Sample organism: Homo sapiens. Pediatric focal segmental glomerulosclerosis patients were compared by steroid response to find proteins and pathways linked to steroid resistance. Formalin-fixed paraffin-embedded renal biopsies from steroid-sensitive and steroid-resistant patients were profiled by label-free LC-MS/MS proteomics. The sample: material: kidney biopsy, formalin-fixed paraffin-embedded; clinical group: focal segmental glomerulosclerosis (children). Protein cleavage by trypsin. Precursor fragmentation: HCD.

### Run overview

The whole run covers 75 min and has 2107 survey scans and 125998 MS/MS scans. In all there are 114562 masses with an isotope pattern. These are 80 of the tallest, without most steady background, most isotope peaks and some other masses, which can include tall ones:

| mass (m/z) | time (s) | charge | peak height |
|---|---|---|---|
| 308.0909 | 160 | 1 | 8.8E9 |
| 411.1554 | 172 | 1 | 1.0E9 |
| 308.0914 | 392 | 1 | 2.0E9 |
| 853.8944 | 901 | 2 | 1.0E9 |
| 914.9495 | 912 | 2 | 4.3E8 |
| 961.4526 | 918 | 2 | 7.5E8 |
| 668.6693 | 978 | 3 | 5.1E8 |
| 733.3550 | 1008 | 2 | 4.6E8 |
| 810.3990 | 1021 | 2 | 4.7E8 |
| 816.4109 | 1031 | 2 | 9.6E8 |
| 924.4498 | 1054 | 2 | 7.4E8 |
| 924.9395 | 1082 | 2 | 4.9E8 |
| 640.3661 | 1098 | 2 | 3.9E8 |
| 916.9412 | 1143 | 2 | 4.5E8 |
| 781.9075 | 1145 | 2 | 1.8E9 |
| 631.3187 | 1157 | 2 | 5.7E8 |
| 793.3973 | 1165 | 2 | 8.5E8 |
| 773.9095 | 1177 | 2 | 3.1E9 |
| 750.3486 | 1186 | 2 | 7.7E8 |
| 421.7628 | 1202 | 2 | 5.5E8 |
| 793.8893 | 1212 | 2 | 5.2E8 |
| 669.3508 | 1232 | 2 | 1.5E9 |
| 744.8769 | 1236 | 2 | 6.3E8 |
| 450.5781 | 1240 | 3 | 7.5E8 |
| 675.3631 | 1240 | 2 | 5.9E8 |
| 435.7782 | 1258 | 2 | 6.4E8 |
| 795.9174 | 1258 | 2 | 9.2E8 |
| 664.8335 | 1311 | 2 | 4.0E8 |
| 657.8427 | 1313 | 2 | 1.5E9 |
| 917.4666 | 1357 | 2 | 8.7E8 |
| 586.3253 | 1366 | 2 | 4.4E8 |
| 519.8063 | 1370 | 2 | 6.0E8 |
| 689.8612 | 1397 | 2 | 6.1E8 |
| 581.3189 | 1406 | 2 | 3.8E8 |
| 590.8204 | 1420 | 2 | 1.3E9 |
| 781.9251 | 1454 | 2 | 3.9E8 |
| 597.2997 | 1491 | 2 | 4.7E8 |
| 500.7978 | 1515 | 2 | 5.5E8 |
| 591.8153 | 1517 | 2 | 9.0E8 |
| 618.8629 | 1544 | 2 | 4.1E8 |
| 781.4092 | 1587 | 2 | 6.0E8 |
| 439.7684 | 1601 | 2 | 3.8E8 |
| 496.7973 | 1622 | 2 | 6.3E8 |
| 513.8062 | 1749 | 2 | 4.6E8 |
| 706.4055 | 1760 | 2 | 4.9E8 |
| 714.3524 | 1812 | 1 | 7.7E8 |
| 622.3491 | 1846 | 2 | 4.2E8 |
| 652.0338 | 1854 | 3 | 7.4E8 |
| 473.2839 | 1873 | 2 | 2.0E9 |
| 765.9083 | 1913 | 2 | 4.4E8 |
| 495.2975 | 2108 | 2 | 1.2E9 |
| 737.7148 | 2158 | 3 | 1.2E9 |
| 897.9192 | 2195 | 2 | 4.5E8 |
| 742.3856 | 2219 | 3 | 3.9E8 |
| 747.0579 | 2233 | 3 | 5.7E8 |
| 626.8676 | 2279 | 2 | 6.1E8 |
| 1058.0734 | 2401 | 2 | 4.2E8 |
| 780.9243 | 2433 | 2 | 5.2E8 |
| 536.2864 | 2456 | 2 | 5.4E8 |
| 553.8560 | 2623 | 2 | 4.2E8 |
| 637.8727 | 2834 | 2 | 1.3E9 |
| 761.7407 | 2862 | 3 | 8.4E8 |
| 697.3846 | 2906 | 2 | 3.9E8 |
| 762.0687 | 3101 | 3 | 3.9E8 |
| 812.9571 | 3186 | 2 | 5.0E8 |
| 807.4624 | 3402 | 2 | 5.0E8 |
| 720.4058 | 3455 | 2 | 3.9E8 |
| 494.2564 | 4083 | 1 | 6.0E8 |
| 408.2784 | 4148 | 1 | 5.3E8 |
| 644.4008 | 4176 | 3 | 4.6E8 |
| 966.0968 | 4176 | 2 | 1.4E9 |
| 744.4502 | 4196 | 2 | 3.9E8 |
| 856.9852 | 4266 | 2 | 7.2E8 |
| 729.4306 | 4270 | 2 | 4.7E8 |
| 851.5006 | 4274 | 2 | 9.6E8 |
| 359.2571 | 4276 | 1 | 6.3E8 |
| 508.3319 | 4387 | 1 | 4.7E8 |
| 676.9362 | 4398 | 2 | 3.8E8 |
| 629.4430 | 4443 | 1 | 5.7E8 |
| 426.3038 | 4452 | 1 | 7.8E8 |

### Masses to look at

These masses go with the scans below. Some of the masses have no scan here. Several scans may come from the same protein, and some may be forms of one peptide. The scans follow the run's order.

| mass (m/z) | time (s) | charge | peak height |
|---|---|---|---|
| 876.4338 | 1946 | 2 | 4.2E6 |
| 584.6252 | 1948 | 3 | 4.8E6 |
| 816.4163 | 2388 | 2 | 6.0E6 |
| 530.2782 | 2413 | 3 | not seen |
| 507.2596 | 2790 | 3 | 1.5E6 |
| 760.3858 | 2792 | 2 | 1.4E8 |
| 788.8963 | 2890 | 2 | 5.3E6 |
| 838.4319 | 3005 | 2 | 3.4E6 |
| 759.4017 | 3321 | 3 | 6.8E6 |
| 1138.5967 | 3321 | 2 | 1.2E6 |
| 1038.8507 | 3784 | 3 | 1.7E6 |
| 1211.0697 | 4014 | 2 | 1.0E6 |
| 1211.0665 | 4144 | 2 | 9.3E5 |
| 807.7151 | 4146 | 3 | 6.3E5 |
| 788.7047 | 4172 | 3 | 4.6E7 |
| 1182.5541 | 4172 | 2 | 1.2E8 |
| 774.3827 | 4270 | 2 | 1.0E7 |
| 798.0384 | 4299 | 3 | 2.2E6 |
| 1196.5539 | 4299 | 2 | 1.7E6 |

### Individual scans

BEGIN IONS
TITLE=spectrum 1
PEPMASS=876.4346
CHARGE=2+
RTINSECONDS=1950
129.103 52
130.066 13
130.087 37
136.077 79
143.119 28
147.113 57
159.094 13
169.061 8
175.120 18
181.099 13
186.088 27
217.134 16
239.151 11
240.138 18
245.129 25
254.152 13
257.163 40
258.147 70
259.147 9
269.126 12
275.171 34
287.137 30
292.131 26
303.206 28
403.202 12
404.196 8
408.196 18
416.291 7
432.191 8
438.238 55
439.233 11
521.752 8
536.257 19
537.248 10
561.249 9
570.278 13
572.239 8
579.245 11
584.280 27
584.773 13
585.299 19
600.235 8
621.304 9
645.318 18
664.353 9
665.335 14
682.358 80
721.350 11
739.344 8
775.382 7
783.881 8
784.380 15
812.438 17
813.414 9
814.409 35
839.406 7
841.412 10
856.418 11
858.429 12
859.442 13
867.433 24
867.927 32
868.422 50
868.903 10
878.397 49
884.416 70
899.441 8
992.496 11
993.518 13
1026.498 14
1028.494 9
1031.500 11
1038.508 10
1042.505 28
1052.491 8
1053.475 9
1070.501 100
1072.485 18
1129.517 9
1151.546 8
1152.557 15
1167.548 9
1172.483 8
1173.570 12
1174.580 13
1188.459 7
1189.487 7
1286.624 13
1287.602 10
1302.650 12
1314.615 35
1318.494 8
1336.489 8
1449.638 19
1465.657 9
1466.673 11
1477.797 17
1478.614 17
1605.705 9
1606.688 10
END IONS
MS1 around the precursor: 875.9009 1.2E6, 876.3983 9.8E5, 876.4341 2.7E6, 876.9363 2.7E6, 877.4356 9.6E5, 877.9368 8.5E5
Assigned peaks:
147.113	y1
275.171	y2
438.238	y3
585.299	y4
682.358	y5
868.422	y6
1031.500	y7
1302.650	y9
783.881	y11++
186.088	b2
287.137	b3
579.245	b5
721.350	b6
884.416	b7
1070.501	b8
1167.548	b9
584.280	b9++
1314.615	b10
739.344	b11++
129.103	y1-H2O
130.087	y1-NH3
257.163	y2-H2O
258.147	y2-NH3
665.335	y5-NH3
775.382	y11-NH3++
169.061	b2-NH3
269.126	b3-H2O
432.191	b4-H2O
1052.491	b8-H2O
1053.475	b8-NH3
856.418	a7
1042.505	a8
1286.624	a10
867.433	precursor-H2O++
867.927	precursor-NH3++
217.134	internal PF-CO
245.129	internal PF
292.131	internal YQ
621.304	internal EK[Methyl]YW
136.077	imm(Y)
159.094	imm(W)
Peptide: ANTYEK[Methyl]YWPFYQK (0.85)
Protein: Glycine amidinotransferase, mitochondrial (GATM, P50440)

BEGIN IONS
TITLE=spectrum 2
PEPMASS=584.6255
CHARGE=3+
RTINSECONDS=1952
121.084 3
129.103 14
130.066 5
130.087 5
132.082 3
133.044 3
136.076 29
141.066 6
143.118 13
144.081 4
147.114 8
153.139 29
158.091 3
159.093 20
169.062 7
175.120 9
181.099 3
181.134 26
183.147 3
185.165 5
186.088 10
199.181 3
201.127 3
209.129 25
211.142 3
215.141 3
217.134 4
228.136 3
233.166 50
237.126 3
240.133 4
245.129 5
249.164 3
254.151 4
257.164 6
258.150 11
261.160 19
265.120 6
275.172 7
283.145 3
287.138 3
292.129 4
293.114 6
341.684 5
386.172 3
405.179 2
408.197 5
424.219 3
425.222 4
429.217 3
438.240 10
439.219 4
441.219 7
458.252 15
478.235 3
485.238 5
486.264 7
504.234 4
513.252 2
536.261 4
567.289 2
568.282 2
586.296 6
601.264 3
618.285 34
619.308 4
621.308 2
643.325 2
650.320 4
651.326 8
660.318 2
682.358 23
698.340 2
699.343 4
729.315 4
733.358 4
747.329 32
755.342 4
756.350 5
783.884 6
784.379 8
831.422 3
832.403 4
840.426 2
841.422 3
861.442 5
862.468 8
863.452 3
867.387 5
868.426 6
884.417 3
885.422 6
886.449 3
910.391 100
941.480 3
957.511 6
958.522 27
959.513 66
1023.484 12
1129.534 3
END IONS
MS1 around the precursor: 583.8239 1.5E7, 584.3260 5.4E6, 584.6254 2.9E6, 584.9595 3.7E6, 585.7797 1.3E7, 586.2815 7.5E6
The same neutral mass as scan 1, in a different charge state and at about the same time. Shared peaks include that scan's b3, b7, y1, y2, y3, y5, y6 and y11++.
Assigned peaks:
147.114	y1
275.172	y2
438.240	y3
682.358	y5
341.684	y5++
868.426	y6
733.358	y10++
783.884	y11++
186.088	b2
287.138	b3
884.417	b7
129.103	y1-H2O
130.087	y1-NH3
257.164	y2-H2O
568.282	y4-NH3
643.325	y9-NH3++
832.403	y12-NH3++
169.062	b2-NH3
867.387	b7-NH3
158.091	a2
136.076	imm(Y)
159.093	imm(W)
784.379	y11++ iso1
Peptide: ANTYEK[Methyl]YWPFYQK (0.65); else ANTYE[Methyl]KYWPFYQK (0.25)
Protein: Glycine amidinotransferase, mitochondrial (GATM, P50440)

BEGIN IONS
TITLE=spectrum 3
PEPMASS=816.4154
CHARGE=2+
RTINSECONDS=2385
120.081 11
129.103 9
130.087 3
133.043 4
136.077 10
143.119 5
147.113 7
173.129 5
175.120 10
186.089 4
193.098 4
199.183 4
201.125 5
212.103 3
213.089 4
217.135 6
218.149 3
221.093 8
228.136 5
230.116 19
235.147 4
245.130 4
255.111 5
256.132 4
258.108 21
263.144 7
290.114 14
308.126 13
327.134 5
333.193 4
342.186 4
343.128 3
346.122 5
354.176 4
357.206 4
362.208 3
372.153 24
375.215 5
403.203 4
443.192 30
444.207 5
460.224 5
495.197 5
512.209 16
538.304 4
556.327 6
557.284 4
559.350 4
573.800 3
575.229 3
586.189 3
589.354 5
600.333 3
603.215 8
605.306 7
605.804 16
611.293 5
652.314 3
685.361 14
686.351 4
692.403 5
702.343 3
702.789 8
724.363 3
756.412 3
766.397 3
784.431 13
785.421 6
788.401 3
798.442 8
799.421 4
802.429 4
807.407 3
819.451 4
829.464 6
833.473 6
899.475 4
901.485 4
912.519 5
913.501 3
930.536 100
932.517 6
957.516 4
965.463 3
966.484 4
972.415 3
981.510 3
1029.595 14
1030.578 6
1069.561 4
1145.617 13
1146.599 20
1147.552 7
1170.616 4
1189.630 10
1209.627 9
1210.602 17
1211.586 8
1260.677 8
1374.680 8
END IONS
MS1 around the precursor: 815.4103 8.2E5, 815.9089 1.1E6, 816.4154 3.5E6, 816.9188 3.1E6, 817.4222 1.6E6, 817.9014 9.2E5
Assigned peaks:
147.113	y1
589.354	y5
833.473	y7
930.536	y8
1029.595	y9
1189.630	y10
1260.677	y11
258.108	b2
372.153	b3
443.192	b4
603.215	b5
129.103	y1-H2O
130.087	y1-NH3
912.519	y8-H2O
913.501	y8-NH3
586.189	b5-NH3
230.116	a2
575.229	a5
807.407	precursor-H2O++
362.208	internal FTI
685.361	internal PPFTIE
120.081	imm(F)
133.043	imm(C(cam))
Peptide: [Carbamidomethyl]-AENAC[Carbamidomethyl]VPPFTIEVK (0.70)
Protein: Glycine amidinotransferase, mitochondrial (GATM, P50440), if the peptide is right

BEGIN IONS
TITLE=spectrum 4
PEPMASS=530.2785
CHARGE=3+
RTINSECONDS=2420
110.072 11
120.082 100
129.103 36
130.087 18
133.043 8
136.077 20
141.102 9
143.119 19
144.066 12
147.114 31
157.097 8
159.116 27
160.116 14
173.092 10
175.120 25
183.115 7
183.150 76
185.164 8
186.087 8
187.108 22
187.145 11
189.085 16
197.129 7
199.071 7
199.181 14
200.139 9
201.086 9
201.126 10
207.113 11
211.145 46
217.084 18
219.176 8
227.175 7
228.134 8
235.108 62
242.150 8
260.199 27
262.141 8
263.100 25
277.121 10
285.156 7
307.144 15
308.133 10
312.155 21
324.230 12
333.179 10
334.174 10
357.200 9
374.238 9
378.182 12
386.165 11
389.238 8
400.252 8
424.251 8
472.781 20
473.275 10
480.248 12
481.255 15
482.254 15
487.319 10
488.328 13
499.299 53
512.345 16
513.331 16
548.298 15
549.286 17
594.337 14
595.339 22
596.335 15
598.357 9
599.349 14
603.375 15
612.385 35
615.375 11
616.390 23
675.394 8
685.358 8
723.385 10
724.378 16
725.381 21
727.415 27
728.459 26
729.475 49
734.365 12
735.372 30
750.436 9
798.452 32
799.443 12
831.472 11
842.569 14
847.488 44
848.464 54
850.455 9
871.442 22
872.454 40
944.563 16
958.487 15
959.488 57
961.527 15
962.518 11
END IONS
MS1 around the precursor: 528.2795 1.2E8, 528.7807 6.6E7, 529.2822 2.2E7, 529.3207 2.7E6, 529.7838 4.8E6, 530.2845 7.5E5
Assigned peaks:
147.114	y1
389.238	y3
603.375	y5
750.436	y6
847.488	y7
424.251	y7++
944.563	y8
472.781	y8++
201.086	b2
386.165	b4
129.103	y1-H2O
130.087	y1-NH3
173.092	a2
120.082	imm(F)
133.043	imm(C(cam))
Peptide: AENAC[Carbamidomethyl]VPPFTIE[Methyl]VK (0.55)
Protein: Glycine amidinotransferase, mitochondrial (GATM, P50440), if the peptide is right

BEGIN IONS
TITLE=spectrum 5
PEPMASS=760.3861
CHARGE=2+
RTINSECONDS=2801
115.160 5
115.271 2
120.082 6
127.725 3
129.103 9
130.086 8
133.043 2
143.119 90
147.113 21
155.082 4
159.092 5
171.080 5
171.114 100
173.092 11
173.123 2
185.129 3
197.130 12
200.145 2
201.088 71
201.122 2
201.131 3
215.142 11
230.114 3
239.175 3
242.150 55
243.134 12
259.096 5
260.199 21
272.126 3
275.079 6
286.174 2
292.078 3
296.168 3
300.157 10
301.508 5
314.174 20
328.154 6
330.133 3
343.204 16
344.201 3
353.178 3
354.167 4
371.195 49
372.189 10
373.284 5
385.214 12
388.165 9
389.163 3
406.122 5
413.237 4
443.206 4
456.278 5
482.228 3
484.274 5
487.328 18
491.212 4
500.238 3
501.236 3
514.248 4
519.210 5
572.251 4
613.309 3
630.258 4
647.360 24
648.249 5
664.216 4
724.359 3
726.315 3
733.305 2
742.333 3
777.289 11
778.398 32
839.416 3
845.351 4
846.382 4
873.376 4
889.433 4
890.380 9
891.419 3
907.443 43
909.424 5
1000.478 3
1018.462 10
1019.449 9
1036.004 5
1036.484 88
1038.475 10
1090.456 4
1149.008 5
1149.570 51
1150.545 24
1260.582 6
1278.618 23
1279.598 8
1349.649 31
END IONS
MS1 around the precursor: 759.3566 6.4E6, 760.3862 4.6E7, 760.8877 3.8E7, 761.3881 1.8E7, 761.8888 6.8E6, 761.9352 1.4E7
Assigned peaks:
147.113	y1
260.199	y2
373.284	y3
487.328	y4
647.360	y5
778.398	y6
907.443	y7
1036.484	y8
1149.570	y9
1278.618	y10
1349.649	y11
171.114	b2
242.150	b3
371.195	b4
484.274	b5
1260.582	b11
129.103	y1-H2O
130.086	y1-NH3
889.433	y7-H2O
1018.462	y8-H2O
1019.449	y8-NH3
353.178	b4-H2O
724.359	b7-H2O
143.119	a2
173.092	internal AE-CO
201.088	internal AE
215.142	internal EI-CO
243.134	internal EI
292.078	internal MC[Carbamidomethyl]
300.157	internal VAE
314.174	internal AEI
388.165	internal C[Carbamidomethyl]NI
406.122	internal MC[Carbamidomethyl]N
519.210	internal MC[Carbamidomethyl]NI
133.043	imm(C(cam))
Peptide: AVAEIEEMC[Carbamidomethyl]NILK (0.99)
Protein: Glycine amidinotransferase, mitochondrial (GATM, P50440)

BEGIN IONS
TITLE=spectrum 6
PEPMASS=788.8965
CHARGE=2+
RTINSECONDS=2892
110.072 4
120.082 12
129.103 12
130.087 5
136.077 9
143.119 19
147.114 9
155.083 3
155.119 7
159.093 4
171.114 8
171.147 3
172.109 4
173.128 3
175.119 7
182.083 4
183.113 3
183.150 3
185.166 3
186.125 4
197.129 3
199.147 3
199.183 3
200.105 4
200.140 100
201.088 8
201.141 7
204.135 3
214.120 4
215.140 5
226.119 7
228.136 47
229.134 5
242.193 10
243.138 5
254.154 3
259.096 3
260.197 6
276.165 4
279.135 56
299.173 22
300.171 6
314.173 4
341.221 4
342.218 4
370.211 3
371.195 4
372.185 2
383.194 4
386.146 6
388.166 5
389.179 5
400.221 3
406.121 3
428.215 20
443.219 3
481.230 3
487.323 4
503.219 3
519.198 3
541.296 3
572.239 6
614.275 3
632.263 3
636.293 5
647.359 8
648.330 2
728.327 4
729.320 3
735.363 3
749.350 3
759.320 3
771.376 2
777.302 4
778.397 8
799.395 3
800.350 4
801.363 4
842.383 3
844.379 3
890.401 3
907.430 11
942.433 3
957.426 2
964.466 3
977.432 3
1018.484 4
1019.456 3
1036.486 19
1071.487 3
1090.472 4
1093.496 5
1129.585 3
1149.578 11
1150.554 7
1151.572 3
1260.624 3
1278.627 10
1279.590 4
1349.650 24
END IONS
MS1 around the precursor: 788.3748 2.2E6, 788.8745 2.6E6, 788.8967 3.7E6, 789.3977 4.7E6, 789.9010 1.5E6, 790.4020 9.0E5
Compared with scan 5, this peptide measures about 57.02 Da heavier. The peaks in common include scan 5's y4, y5, y6, y7, y8, y9, y10 and y11. Shifted by that mass: scan 5's b2 to 228.136, b3 to 299.173, b4 to 428.215, b5 to 541.296.
Assigned peaks:
147.114	y1
260.197	y2
487.323	y4
647.359	y5
778.397	y6
907.430	y7
1036.486	y8
1149.578	y9
1278.627	y10
1349.650	y11
228.136	b2
299.173	b3
428.215	b4
541.296	b5
799.395	b7
1090.472	b9
129.103	y1-H2O
130.087	y1-NH3
890.401	y7-NH3
1018.484	y8-H2O
1019.456	y8-NH3
1260.624	y10-H2O
200.140	a2
400.221	a4
143.119	internal VA-CO
171.114	internal VA
201.088	internal AE
215.140	internal EI-CO
243.138	internal EI
259.096	internal EE
314.173	internal AEI
341.221	internal NIL
388.166	internal C[Carbamidomethyl]NI
406.121	internal MC[Carbamidomethyl]N
443.219	internal AEIE
503.219	internal IEEM
Peptide: [Carbamidomethyl]-AVAEIEEMC[Carbamidomethyl]NILK (0.70)
Protein: Glycine amidinotransferase, mitochondrial (GATM, P50440), if the peptide is right

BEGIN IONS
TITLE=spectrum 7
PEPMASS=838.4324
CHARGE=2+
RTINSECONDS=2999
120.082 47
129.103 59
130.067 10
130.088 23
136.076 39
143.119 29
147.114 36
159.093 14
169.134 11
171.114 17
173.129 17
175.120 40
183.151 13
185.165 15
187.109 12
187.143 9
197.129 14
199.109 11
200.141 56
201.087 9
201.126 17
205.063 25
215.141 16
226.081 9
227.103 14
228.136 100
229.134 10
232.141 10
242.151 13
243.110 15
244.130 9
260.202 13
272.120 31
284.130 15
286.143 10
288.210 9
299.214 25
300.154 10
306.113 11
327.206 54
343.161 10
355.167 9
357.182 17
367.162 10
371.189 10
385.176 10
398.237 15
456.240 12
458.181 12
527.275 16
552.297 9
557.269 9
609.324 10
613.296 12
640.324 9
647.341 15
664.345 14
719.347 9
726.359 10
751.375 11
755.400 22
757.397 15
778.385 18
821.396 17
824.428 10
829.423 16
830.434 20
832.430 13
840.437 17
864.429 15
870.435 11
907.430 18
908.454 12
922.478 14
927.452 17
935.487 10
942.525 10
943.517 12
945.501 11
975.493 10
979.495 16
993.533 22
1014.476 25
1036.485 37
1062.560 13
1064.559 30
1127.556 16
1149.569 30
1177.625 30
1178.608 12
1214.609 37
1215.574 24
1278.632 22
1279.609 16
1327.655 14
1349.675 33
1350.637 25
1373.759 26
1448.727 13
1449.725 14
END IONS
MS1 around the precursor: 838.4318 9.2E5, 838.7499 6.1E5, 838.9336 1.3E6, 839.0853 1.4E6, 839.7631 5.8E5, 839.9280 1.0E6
Against scan 5, the neutral mass is about 156.09 Da heavier. The peaks in common include that scan's y1, y2, y6, y7, y8, y9, y10 and y11. Shifted by that mass: that scan's b2 to 327.206 (b3 here), b3 to 398.237 (b4 here), b4 to 527.275 (b5 here).
Assigned peaks:
147.114	y1
260.202	y2
778.385	y6
907.430	y7
1036.485	y8
1149.569	y9
1278.632	y10
1349.675	y11
1448.727	y12
228.136	b2
327.206	b3
398.237	b4
527.275	b5
130.088	y1-NH3
751.375	y13-H2O++
129.103	a1
200.141	a2
299.214	a3
829.423	precursor-H2O++
242.151	internal AVA
300.154	internal VAE
1449.725	y12 iso1
Peptide: K[Formyl]AVAEIEEMC[Carbamidomethyl]NILK (0.90)
Protein: Glycine amidinotransferase, mitochondrial (GATM, P50440)

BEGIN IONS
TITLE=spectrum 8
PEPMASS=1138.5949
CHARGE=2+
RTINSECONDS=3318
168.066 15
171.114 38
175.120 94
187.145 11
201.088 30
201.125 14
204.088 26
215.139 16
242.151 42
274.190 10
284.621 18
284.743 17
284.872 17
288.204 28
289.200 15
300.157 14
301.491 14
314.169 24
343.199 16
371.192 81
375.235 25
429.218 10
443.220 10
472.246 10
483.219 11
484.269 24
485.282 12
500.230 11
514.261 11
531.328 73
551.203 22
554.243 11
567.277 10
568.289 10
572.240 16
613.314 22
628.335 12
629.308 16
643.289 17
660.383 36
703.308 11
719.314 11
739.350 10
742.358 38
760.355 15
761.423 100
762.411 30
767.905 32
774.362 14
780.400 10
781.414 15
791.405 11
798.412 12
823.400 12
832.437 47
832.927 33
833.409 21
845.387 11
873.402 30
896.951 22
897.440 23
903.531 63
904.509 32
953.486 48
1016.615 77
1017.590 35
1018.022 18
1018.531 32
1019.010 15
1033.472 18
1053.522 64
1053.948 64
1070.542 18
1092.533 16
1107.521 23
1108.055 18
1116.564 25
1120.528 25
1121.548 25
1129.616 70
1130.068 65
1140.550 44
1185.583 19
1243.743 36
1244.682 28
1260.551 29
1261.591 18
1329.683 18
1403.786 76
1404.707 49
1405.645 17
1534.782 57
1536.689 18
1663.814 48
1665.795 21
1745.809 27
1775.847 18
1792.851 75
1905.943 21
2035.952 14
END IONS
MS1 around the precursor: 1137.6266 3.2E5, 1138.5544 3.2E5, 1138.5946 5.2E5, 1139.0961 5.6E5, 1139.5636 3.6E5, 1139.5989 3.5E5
Relative to scan 5, the neutral mass is about 756.42 Da heavier. Shared peaks include scan 5's b2, b3, b4 and b5. Moved by the same mass: scan 5's y1 to 903.531 (y8 here), y2 to 1016.615 (y9 here), y4 to 1243.743 (y11 here), y5 to 1403.786 (y12 here), y6 to 1534.782 (y13 here).
Assigned peaks:
175.120	y1
274.190	y2
375.235	y3
531.328	y5
761.423	y7
903.531	y8
1016.615	y9
1243.743	y11
1403.786	y12
1534.782	y13
767.905	y13++
832.437	y14++
896.951	y15++
1905.943	y16
953.486	y16++
1018.022	y17++
1053.522	y18++
171.114	b2
242.151	b3
371.192	b4
484.269	b5
613.314	b6
742.358	b7
873.402	b8
1260.551	b11
1775.847	y15-NH3
343.199	a4
1130.068	precursor-NH3++
201.088	internal AE
201.125	internal VT
300.157	internal VAE
314.169	internal AEI
1018.531	y17++ iso1
Peptide: AVAEIEEMC[Carbamidomethyl]NILK[Methyl]TEGVTVR (0.90)
Protein: Glycine amidinotransferase, mitochondrial (GATM, P50440)

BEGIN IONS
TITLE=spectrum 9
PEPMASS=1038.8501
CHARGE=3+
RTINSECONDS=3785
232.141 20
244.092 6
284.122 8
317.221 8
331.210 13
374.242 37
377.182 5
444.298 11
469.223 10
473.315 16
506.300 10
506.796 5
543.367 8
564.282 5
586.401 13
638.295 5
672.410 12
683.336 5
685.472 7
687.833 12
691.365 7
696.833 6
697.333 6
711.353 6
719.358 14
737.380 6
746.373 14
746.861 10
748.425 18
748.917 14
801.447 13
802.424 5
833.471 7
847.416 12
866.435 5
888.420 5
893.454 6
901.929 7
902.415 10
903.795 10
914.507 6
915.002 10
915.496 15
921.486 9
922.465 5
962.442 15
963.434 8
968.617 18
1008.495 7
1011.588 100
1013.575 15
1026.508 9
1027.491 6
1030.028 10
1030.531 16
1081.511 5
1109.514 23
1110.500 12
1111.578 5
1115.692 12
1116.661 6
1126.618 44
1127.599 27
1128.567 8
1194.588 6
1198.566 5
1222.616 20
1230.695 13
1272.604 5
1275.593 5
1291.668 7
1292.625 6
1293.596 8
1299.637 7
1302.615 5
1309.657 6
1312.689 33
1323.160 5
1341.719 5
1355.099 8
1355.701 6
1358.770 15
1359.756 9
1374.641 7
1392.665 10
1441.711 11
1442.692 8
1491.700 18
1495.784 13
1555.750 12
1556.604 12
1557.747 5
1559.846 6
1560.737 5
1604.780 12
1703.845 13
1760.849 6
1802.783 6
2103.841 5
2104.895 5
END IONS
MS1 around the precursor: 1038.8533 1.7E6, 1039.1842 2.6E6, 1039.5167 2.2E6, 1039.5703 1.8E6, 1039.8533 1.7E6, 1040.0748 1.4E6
Assigned peaks:
232.141	y2
331.210	y3
444.298	y4
543.367	y5
672.410	y6
801.447	y7
1011.588	y9
506.300	y9++
1126.618	y10
1312.689	y11
1441.711	y12
1555.750	y13
1026.508	b9
1222.616	b11
1309.657	b12
901.929	b16++
1392.665	b24++
1293.596	y22-NH3++
284.122	b3-H2O
1008.495	b9-H2O
1291.668	b12-H2O
1292.625	b12-NH3
711.353	internal PK[Methyl]DC[Carbamidomethyl]PV
Peptide: ATEPLPK[Methyl]DC[Carbamidomethyl]PVSSYNEWDPLEEVIVGR (0.60); else ATEPLPKD[Methyl]C[Carbamidomethyl]PVSSYNEWDPLEEVIVGR (0.15)
Protein: Glycine amidinotransferase, mitochondrial (GATM, P50440), if the peptide is right

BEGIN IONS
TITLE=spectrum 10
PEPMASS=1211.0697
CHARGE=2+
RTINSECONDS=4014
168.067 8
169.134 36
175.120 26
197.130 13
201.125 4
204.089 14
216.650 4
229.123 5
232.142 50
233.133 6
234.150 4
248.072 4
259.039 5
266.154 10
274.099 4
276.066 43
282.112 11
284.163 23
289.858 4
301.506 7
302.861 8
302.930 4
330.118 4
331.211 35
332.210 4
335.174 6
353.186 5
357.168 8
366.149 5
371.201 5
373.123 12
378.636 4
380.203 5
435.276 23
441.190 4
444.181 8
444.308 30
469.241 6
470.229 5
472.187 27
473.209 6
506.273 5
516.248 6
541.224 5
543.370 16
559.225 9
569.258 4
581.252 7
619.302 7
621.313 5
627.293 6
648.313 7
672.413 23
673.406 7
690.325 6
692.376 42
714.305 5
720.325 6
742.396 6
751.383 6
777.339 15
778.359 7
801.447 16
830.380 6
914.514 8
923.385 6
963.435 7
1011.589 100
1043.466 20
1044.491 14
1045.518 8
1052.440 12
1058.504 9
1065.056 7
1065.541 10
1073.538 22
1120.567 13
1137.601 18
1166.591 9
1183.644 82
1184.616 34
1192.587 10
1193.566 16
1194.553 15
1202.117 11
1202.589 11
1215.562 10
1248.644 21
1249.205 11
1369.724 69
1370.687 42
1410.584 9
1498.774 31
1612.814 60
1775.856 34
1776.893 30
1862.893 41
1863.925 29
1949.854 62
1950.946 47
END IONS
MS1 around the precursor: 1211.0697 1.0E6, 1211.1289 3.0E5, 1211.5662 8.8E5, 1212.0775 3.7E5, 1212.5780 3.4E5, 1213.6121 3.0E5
Assigned peaks:
175.120	y1
232.142	y2
331.211	y3
543.370	y5
672.413	y6
801.447	y7
914.514	y8
1011.589	y9
1183.644	y10
1369.724	y11
1498.774	y12
1612.814	y13
1775.856	y14
1862.893	y15
1073.538	y18++
276.066	b2
373.123	b3
472.187	b4
559.225	b5
1166.591	y10-NH3
248.072	a2
169.134	internal PV-CO
197.130	internal PV
266.154	internal PVS-H2O
284.163	internal PVS
Peptide: DC[Carbamidomethyl]PVSSYNEWD[Carbamidomethyl]PLEEVIVGR (0.90)
Protein: Glycine amidinotransferase, mitochondrial (GATM, P50440)

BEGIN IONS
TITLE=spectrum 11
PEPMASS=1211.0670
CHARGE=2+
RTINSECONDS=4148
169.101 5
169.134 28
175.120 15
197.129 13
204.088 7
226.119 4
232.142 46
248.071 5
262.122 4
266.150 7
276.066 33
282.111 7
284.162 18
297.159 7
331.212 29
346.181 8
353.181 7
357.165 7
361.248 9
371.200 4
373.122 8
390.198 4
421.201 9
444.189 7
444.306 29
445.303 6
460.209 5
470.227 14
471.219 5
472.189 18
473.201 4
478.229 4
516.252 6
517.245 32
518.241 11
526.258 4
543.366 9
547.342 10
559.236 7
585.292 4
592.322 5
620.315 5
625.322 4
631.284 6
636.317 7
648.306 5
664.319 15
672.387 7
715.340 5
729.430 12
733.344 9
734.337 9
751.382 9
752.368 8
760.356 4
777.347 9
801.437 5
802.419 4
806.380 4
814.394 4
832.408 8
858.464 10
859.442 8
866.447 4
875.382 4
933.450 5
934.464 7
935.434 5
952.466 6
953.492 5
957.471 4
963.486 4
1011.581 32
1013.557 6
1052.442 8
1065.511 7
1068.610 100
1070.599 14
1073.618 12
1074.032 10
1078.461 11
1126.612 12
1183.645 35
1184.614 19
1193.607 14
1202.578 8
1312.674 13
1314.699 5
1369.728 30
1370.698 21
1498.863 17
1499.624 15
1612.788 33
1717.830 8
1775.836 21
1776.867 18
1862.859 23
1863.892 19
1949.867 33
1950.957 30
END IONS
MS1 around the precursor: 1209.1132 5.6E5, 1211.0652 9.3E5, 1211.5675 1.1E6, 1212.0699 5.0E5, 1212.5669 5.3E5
Same precursor as scan 10, but 2 min later. A modification may sit on another residue here, which would move the fragments between the two sites. Shared peaks include that scan's y1, y2, y3, y5, y10, y11, y13 and y14.
Assigned peaks:
175.120	y1
232.142	y2
331.212	y3
543.366	y5
729.430	y6
858.464	y7
1068.610	y9
1183.645	y10
592.322	y10++
1369.728	y11
1612.788	y13
1775.836	y14
276.066	b2
373.122	b3
472.189	b4
248.071	a2
266.150	internal PVS-H2O
284.162	internal PVS
625.322	internal PLEE[Carbamidomethyl]V
648.306	internal PVSSYN
Peptide: DC[Carbamidomethyl]PVSSYNEWDPLEE[Carbamidomethyl]VIVGR (0.90)
Protein: Glycine amidinotransferase, mitochondrial (GATM, P50440)

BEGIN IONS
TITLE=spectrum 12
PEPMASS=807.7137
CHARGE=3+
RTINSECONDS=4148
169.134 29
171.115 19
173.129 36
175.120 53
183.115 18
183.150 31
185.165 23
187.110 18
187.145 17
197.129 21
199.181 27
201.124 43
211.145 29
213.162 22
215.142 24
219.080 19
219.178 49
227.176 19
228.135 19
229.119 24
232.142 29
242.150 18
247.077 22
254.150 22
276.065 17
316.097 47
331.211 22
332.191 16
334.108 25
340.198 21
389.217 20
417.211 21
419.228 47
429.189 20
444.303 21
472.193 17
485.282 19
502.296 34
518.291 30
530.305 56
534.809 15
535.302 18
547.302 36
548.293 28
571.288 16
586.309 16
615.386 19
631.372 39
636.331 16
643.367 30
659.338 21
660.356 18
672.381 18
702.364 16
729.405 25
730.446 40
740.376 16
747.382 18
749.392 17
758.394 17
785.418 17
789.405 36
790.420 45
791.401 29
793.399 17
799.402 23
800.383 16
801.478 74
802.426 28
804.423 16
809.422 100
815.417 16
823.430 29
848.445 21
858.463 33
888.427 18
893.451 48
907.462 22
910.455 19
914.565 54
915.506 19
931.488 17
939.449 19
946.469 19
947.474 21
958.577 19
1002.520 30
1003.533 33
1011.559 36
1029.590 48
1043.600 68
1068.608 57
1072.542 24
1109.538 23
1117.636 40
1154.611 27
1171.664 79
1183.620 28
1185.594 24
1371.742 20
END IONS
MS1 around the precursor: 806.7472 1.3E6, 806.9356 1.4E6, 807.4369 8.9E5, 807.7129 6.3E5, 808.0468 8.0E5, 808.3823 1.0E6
Assigned peaks:
175.120	y1
232.142	y2
331.211	y3
858.463	y7
1068.608	y9
534.809	y9++
1183.620	y10
888.427	y14++
276.065	b2
472.193	b4
Peptide: DC[Carbamidomethyl]PVSSYNEWDPLE[Carbamidomethyl]EVIVGR (0.20); else DC[Carbamidomethyl]PVSSYNEWDPLEE[Carbamidomethyl]VIVGR (0.20)
Protein: Glycine amidinotransferase, mitochondrial (GATM, P50440), if the peptide is right

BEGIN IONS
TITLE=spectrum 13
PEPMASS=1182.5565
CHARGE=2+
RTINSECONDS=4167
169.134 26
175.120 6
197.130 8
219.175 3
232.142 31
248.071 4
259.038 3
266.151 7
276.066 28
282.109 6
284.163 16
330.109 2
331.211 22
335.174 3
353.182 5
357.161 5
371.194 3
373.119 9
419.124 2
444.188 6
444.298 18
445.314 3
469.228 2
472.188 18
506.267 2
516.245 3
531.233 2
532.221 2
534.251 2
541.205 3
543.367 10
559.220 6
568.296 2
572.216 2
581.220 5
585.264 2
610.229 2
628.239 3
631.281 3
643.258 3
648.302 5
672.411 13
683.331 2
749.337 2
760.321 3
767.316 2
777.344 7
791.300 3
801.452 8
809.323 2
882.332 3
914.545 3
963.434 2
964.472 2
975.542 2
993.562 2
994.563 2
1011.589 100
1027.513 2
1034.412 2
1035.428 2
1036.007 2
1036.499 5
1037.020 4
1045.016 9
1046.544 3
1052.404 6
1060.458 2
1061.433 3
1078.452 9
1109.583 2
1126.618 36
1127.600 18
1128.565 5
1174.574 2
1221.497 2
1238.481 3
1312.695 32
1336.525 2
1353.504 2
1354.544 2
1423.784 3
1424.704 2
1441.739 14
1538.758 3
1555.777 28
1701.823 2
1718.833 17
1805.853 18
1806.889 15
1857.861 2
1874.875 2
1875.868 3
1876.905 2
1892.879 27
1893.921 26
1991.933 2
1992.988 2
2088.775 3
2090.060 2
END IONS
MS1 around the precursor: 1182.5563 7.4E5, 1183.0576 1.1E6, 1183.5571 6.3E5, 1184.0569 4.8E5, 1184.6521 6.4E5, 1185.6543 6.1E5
Compared with scan 11, this peptide measures about 57.02 Da lighter. Recurring here: that scan's b2, b3, b4, y1, y2, y3 and y5. Shifted by that mass: that scan's y6 to 672.411, y7 to 801.452, y9 to 1011.589, y10 to 1126.618, y11 to 1312.695.
Assigned peaks:
175.120	y1
232.142	y2
331.211	y3
444.298	y4
543.367	y5
672.411	y6
801.452	y7
914.545	y8
1011.589	y9
1126.618	y10
1312.695	y11
1441.739	y12
1555.777	y13
1718.833	y14
1805.853	y15
1045.016	y18++
276.066	b2
373.119	b3
472.188	b4
559.220	b5
809.323	b7
1052.404	b9
1238.481	b10
1353.504	b11
994.563	y9-NH3
1109.583	y10-NH3
1424.704	y12-NH3
1538.758	y13-NH3
1701.823	y14-NH3
1874.875	y16-H2O
1875.868	y16-NH3
1036.007	y18-H2O++
1036.499	y18-NH3++
541.205	b5-H2O
628.239	b6-H2O
791.300	b7-H2O
248.071	a2
169.134	internal PV-CO
197.130	internal PV
266.151	internal PVS-H2O
284.163	internal PVS
357.161	internal C[Carbamidomethyl]PV
371.194	internal PVSS
469.228	internal PLEE
648.302	internal PVSSYN
Peptide: DC[Carbamidomethyl]PVSSYNEWDPLEEVIVGR (0.99)
Protein: Glycine amidinotransferase, mitochondrial (GATM, P50440)

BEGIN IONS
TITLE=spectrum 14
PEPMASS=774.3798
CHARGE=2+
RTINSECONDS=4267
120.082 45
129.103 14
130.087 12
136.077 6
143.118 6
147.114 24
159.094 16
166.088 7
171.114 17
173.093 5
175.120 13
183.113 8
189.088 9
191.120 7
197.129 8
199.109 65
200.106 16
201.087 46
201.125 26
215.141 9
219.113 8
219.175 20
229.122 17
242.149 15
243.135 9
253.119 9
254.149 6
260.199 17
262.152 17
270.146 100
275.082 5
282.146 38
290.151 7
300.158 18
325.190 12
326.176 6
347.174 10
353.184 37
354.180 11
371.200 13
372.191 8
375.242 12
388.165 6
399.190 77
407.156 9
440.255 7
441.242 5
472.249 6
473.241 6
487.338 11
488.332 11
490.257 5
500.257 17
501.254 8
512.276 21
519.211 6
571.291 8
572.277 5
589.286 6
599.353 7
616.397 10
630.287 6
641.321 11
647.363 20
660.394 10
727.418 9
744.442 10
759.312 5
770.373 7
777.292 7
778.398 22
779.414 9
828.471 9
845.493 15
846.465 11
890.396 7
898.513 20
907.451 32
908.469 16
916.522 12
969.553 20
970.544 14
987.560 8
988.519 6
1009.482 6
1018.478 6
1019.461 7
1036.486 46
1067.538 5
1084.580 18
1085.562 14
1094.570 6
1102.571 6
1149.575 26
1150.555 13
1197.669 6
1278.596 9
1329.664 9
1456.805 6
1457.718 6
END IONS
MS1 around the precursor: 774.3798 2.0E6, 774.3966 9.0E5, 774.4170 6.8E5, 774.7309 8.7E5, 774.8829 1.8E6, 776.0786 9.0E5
Relative to scan 5, this peptide measures about 27.99 Da heavier. Shared peaks include scan 5's y1, y2, y5, y6, y7, y8, y9 and y10. Moved by the same mass: scan 5's b4 to 399.190.
Assigned peaks:
147.114	y1
260.199	y2
647.363	y5
778.398	y6
907.451	y7
1036.486	y8
1149.575	y9
1278.596	y10
199.109	b2
270.146	b3
399.190	b4
512.276	b5
641.321	b6
770.373	b7
129.103	y1-H2O
130.087	y1-NH3
1018.478	y8-H2O
1019.461	y8-NH3
171.114	a2
242.149	a3
282.146	internal VAE-H2O
300.158	internal VAE
388.165	internal C[Carbamidomethyl]NI
501.254	internal C[Carbamidomethyl]NIL
519.211	internal MC[Carbamidomethyl]NI
Peptide: [Formyl]-AVAEIEEMC[Carbamidomethyl]NILK (0.85)
Protein: Glycine amidinotransferase, mitochondrial (GATM, P50440)

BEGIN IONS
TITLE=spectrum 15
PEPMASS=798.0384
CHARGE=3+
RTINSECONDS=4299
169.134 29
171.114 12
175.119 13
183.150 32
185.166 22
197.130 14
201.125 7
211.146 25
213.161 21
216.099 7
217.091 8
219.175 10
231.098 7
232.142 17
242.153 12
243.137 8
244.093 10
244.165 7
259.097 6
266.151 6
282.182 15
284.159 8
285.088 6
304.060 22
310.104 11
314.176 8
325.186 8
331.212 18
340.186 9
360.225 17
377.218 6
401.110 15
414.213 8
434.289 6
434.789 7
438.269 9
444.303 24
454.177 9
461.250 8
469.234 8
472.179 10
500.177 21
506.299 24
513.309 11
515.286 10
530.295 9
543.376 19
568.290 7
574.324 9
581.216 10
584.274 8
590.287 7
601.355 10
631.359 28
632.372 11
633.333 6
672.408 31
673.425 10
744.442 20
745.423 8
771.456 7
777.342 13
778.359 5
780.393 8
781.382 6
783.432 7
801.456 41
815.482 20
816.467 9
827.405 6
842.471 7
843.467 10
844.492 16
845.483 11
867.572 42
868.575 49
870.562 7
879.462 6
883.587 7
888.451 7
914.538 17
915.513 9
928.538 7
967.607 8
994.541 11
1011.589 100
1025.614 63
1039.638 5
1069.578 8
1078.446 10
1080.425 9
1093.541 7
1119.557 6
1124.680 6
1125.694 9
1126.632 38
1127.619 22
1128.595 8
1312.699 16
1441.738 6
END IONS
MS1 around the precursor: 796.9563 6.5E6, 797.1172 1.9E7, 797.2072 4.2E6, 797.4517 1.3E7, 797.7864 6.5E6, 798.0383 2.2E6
Against scan 13, the neutral mass is about 27.99 Da heavier. The peaks in common include scan 13's y4, y6, y7, y8, y9, y10, y11 and y12. Shifted by that mass: scan 13's b2 to 304.060, b3 to 401.110, b4 to 500.177.
Assigned peaks:
175.119	y1
232.142	y2
331.212	y3
444.303	y4
672.408	y6
801.456	y7
914.538	y8
1011.589	y9
506.299	y9++
1126.632	y10
1312.699	y11
1441.738	y12
304.060	b2
401.110	b3
500.177	b4
783.432	y7-H2O
469.234	internal PLEE
Peptide: [Formyl]-DC[Carbamidomethyl]PVSSYNEWDPLEEVIVGR (0.90)
Protein: Glycine amidinotransferase, mitochondrial (GATM, P50440)

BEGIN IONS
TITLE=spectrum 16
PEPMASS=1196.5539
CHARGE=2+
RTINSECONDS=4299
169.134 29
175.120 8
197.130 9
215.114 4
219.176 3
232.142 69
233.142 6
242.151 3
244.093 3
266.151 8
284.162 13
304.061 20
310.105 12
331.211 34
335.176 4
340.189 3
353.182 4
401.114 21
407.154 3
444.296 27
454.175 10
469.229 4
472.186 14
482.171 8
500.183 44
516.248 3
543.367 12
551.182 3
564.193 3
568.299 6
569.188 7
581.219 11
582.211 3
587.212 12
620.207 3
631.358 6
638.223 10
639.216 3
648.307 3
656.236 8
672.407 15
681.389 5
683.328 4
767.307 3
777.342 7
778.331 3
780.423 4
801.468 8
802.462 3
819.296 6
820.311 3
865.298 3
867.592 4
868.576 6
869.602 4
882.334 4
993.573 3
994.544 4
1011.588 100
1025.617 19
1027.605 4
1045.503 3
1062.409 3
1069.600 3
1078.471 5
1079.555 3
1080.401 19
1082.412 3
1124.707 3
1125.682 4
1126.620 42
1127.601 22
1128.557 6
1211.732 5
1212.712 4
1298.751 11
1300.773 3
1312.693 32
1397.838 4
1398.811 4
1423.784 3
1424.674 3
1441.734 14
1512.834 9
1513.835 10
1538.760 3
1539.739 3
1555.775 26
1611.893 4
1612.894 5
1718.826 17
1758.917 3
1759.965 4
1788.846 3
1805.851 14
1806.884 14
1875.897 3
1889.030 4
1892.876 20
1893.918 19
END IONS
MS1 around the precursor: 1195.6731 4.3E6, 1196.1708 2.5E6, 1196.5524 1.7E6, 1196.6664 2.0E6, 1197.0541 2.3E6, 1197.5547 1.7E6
Same neutral mass as scan 15, at another charge and at about the same time. Recurring here: that scan's y2, y3, y4, y6, y9, y10, y11 and y12.
Assigned peaks:
175.120	y1
232.142	y2
331.211	y3
444.296	y4
543.367	y5
672.407	y6
1011.588	y9
1126.620	y10
1312.693	y11
1441.734	y12
1555.775	y13
1718.826	y14
1805.851	y15
304.061	b2
401.114	b3
500.183	b4
587.212	b5
1080.401	b9
215.114	y2-NH3
993.573	y9-H2O
994.544	y9-NH3
1538.760	y13-NH3
1788.846	y15-NH3
1875.897	y16-NH3
482.171	b4-H2O
656.236	b6-H2O
819.296	b7-H2O
472.186	a4
169.134	internal PV-CO
197.130	internal PV
244.093	internal NE
266.151	internal PVS-H2O
284.162	internal PVS
340.189	internal PLE
407.154	internal YNE
469.229	internal PLEE
568.299	internal PLEEV
681.389	internal PLEEVI
Peptide: [Formyl]-DC[Carbamidomethyl]PVSSYNEWDPLEEVIVGR (0.90)
Protein: Glycine amidinotransferase, mitochondrial (GATM, P50440)

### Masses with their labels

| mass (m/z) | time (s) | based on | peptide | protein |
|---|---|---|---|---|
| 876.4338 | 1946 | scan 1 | ANTYEK[Methyl]YWPFYQK | GATM |
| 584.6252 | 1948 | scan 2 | ANTYEK[Methyl]YWPFYQK (site uncertain) | GATM |
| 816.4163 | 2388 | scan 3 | [Carbamidomethyl]-AENAC[Carbamidomethyl]VPPFTIEVK (uncertain) | GATM, if the peptide is right |
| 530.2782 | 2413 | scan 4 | AENAC[Carbamidomethyl]VPPFTIE[Methyl]VK (uncertain) | GATM, if the peptide is right |
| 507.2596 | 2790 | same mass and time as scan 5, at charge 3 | AVAEIEEMC[Carbamidomethyl]NILK | GATM |
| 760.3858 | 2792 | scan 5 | AVAEIEEMC[Carbamidomethyl]NILK | GATM |
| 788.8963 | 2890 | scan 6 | [Carbamidomethyl]-AVAEIEEMC[Carbamidomethyl]NILK (uncertain) | GATM, if the peptide is right |
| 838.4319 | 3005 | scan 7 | K[Formyl]AVAEIEEMC[Carbamidomethyl]NILK | GATM |
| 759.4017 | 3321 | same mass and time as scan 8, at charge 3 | AVAEIEEMC[Carbamidomethyl]NILK[Methyl]TEGVTVR | GATM |
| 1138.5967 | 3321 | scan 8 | AVAEIEEMC[Carbamidomethyl]NILK[Methyl]TEGVTVR | GATM |
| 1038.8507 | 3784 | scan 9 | ATEPLPK[Methyl]DC[Carbamidomethyl]PVSSYNEWDPLEEVIVGR (uncertain) | GATM, if the peptide is right |
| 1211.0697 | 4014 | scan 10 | DC[Carbamidomethyl]PVSSYNEWD[Carbamidomethyl]PLEEVIVGR | GATM |
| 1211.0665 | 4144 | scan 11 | DC[Carbamidomethyl]PVSSYNEWDPLEE[Carbamidomethyl]VIVGR | GATM |
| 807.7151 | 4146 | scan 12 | DC[Carbamidomethyl]PVSSYNEWDPLE[Carbamidomethyl]EVIVGR (only a guess) | GATM, if the peptide is right |
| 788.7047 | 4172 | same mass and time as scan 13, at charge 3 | DC[Carbamidomethyl]PVSSYNEWDPLEEVIVGR | GATM |
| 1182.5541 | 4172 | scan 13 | DC[Carbamidomethyl]PVSSYNEWDPLEEVIVGR | GATM |
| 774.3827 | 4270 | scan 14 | [Formyl]-AVAEIEEMC[Carbamidomethyl]NILK | GATM |
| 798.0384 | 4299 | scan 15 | [Formyl]-DC[Carbamidomethyl]PVSSYNEWDPLEEVIVGR | GATM |
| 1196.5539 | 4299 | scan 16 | [Formyl]-DC[Carbamidomethyl]PVSSYNEWDPLEEVIVGR | GATM |

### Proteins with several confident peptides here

- Scans 1, 2, 5, 7, 8, 10, 11, 13, 14, 15 and 16: 5 peptides of Glycine amidinotransferase, mitochondrial (GATM, P50440). These scans cover residues 63-82, 97-109 and 122-142 of its 423 residues. Scans 3, 4, 6, 9 and 12 may belong here too.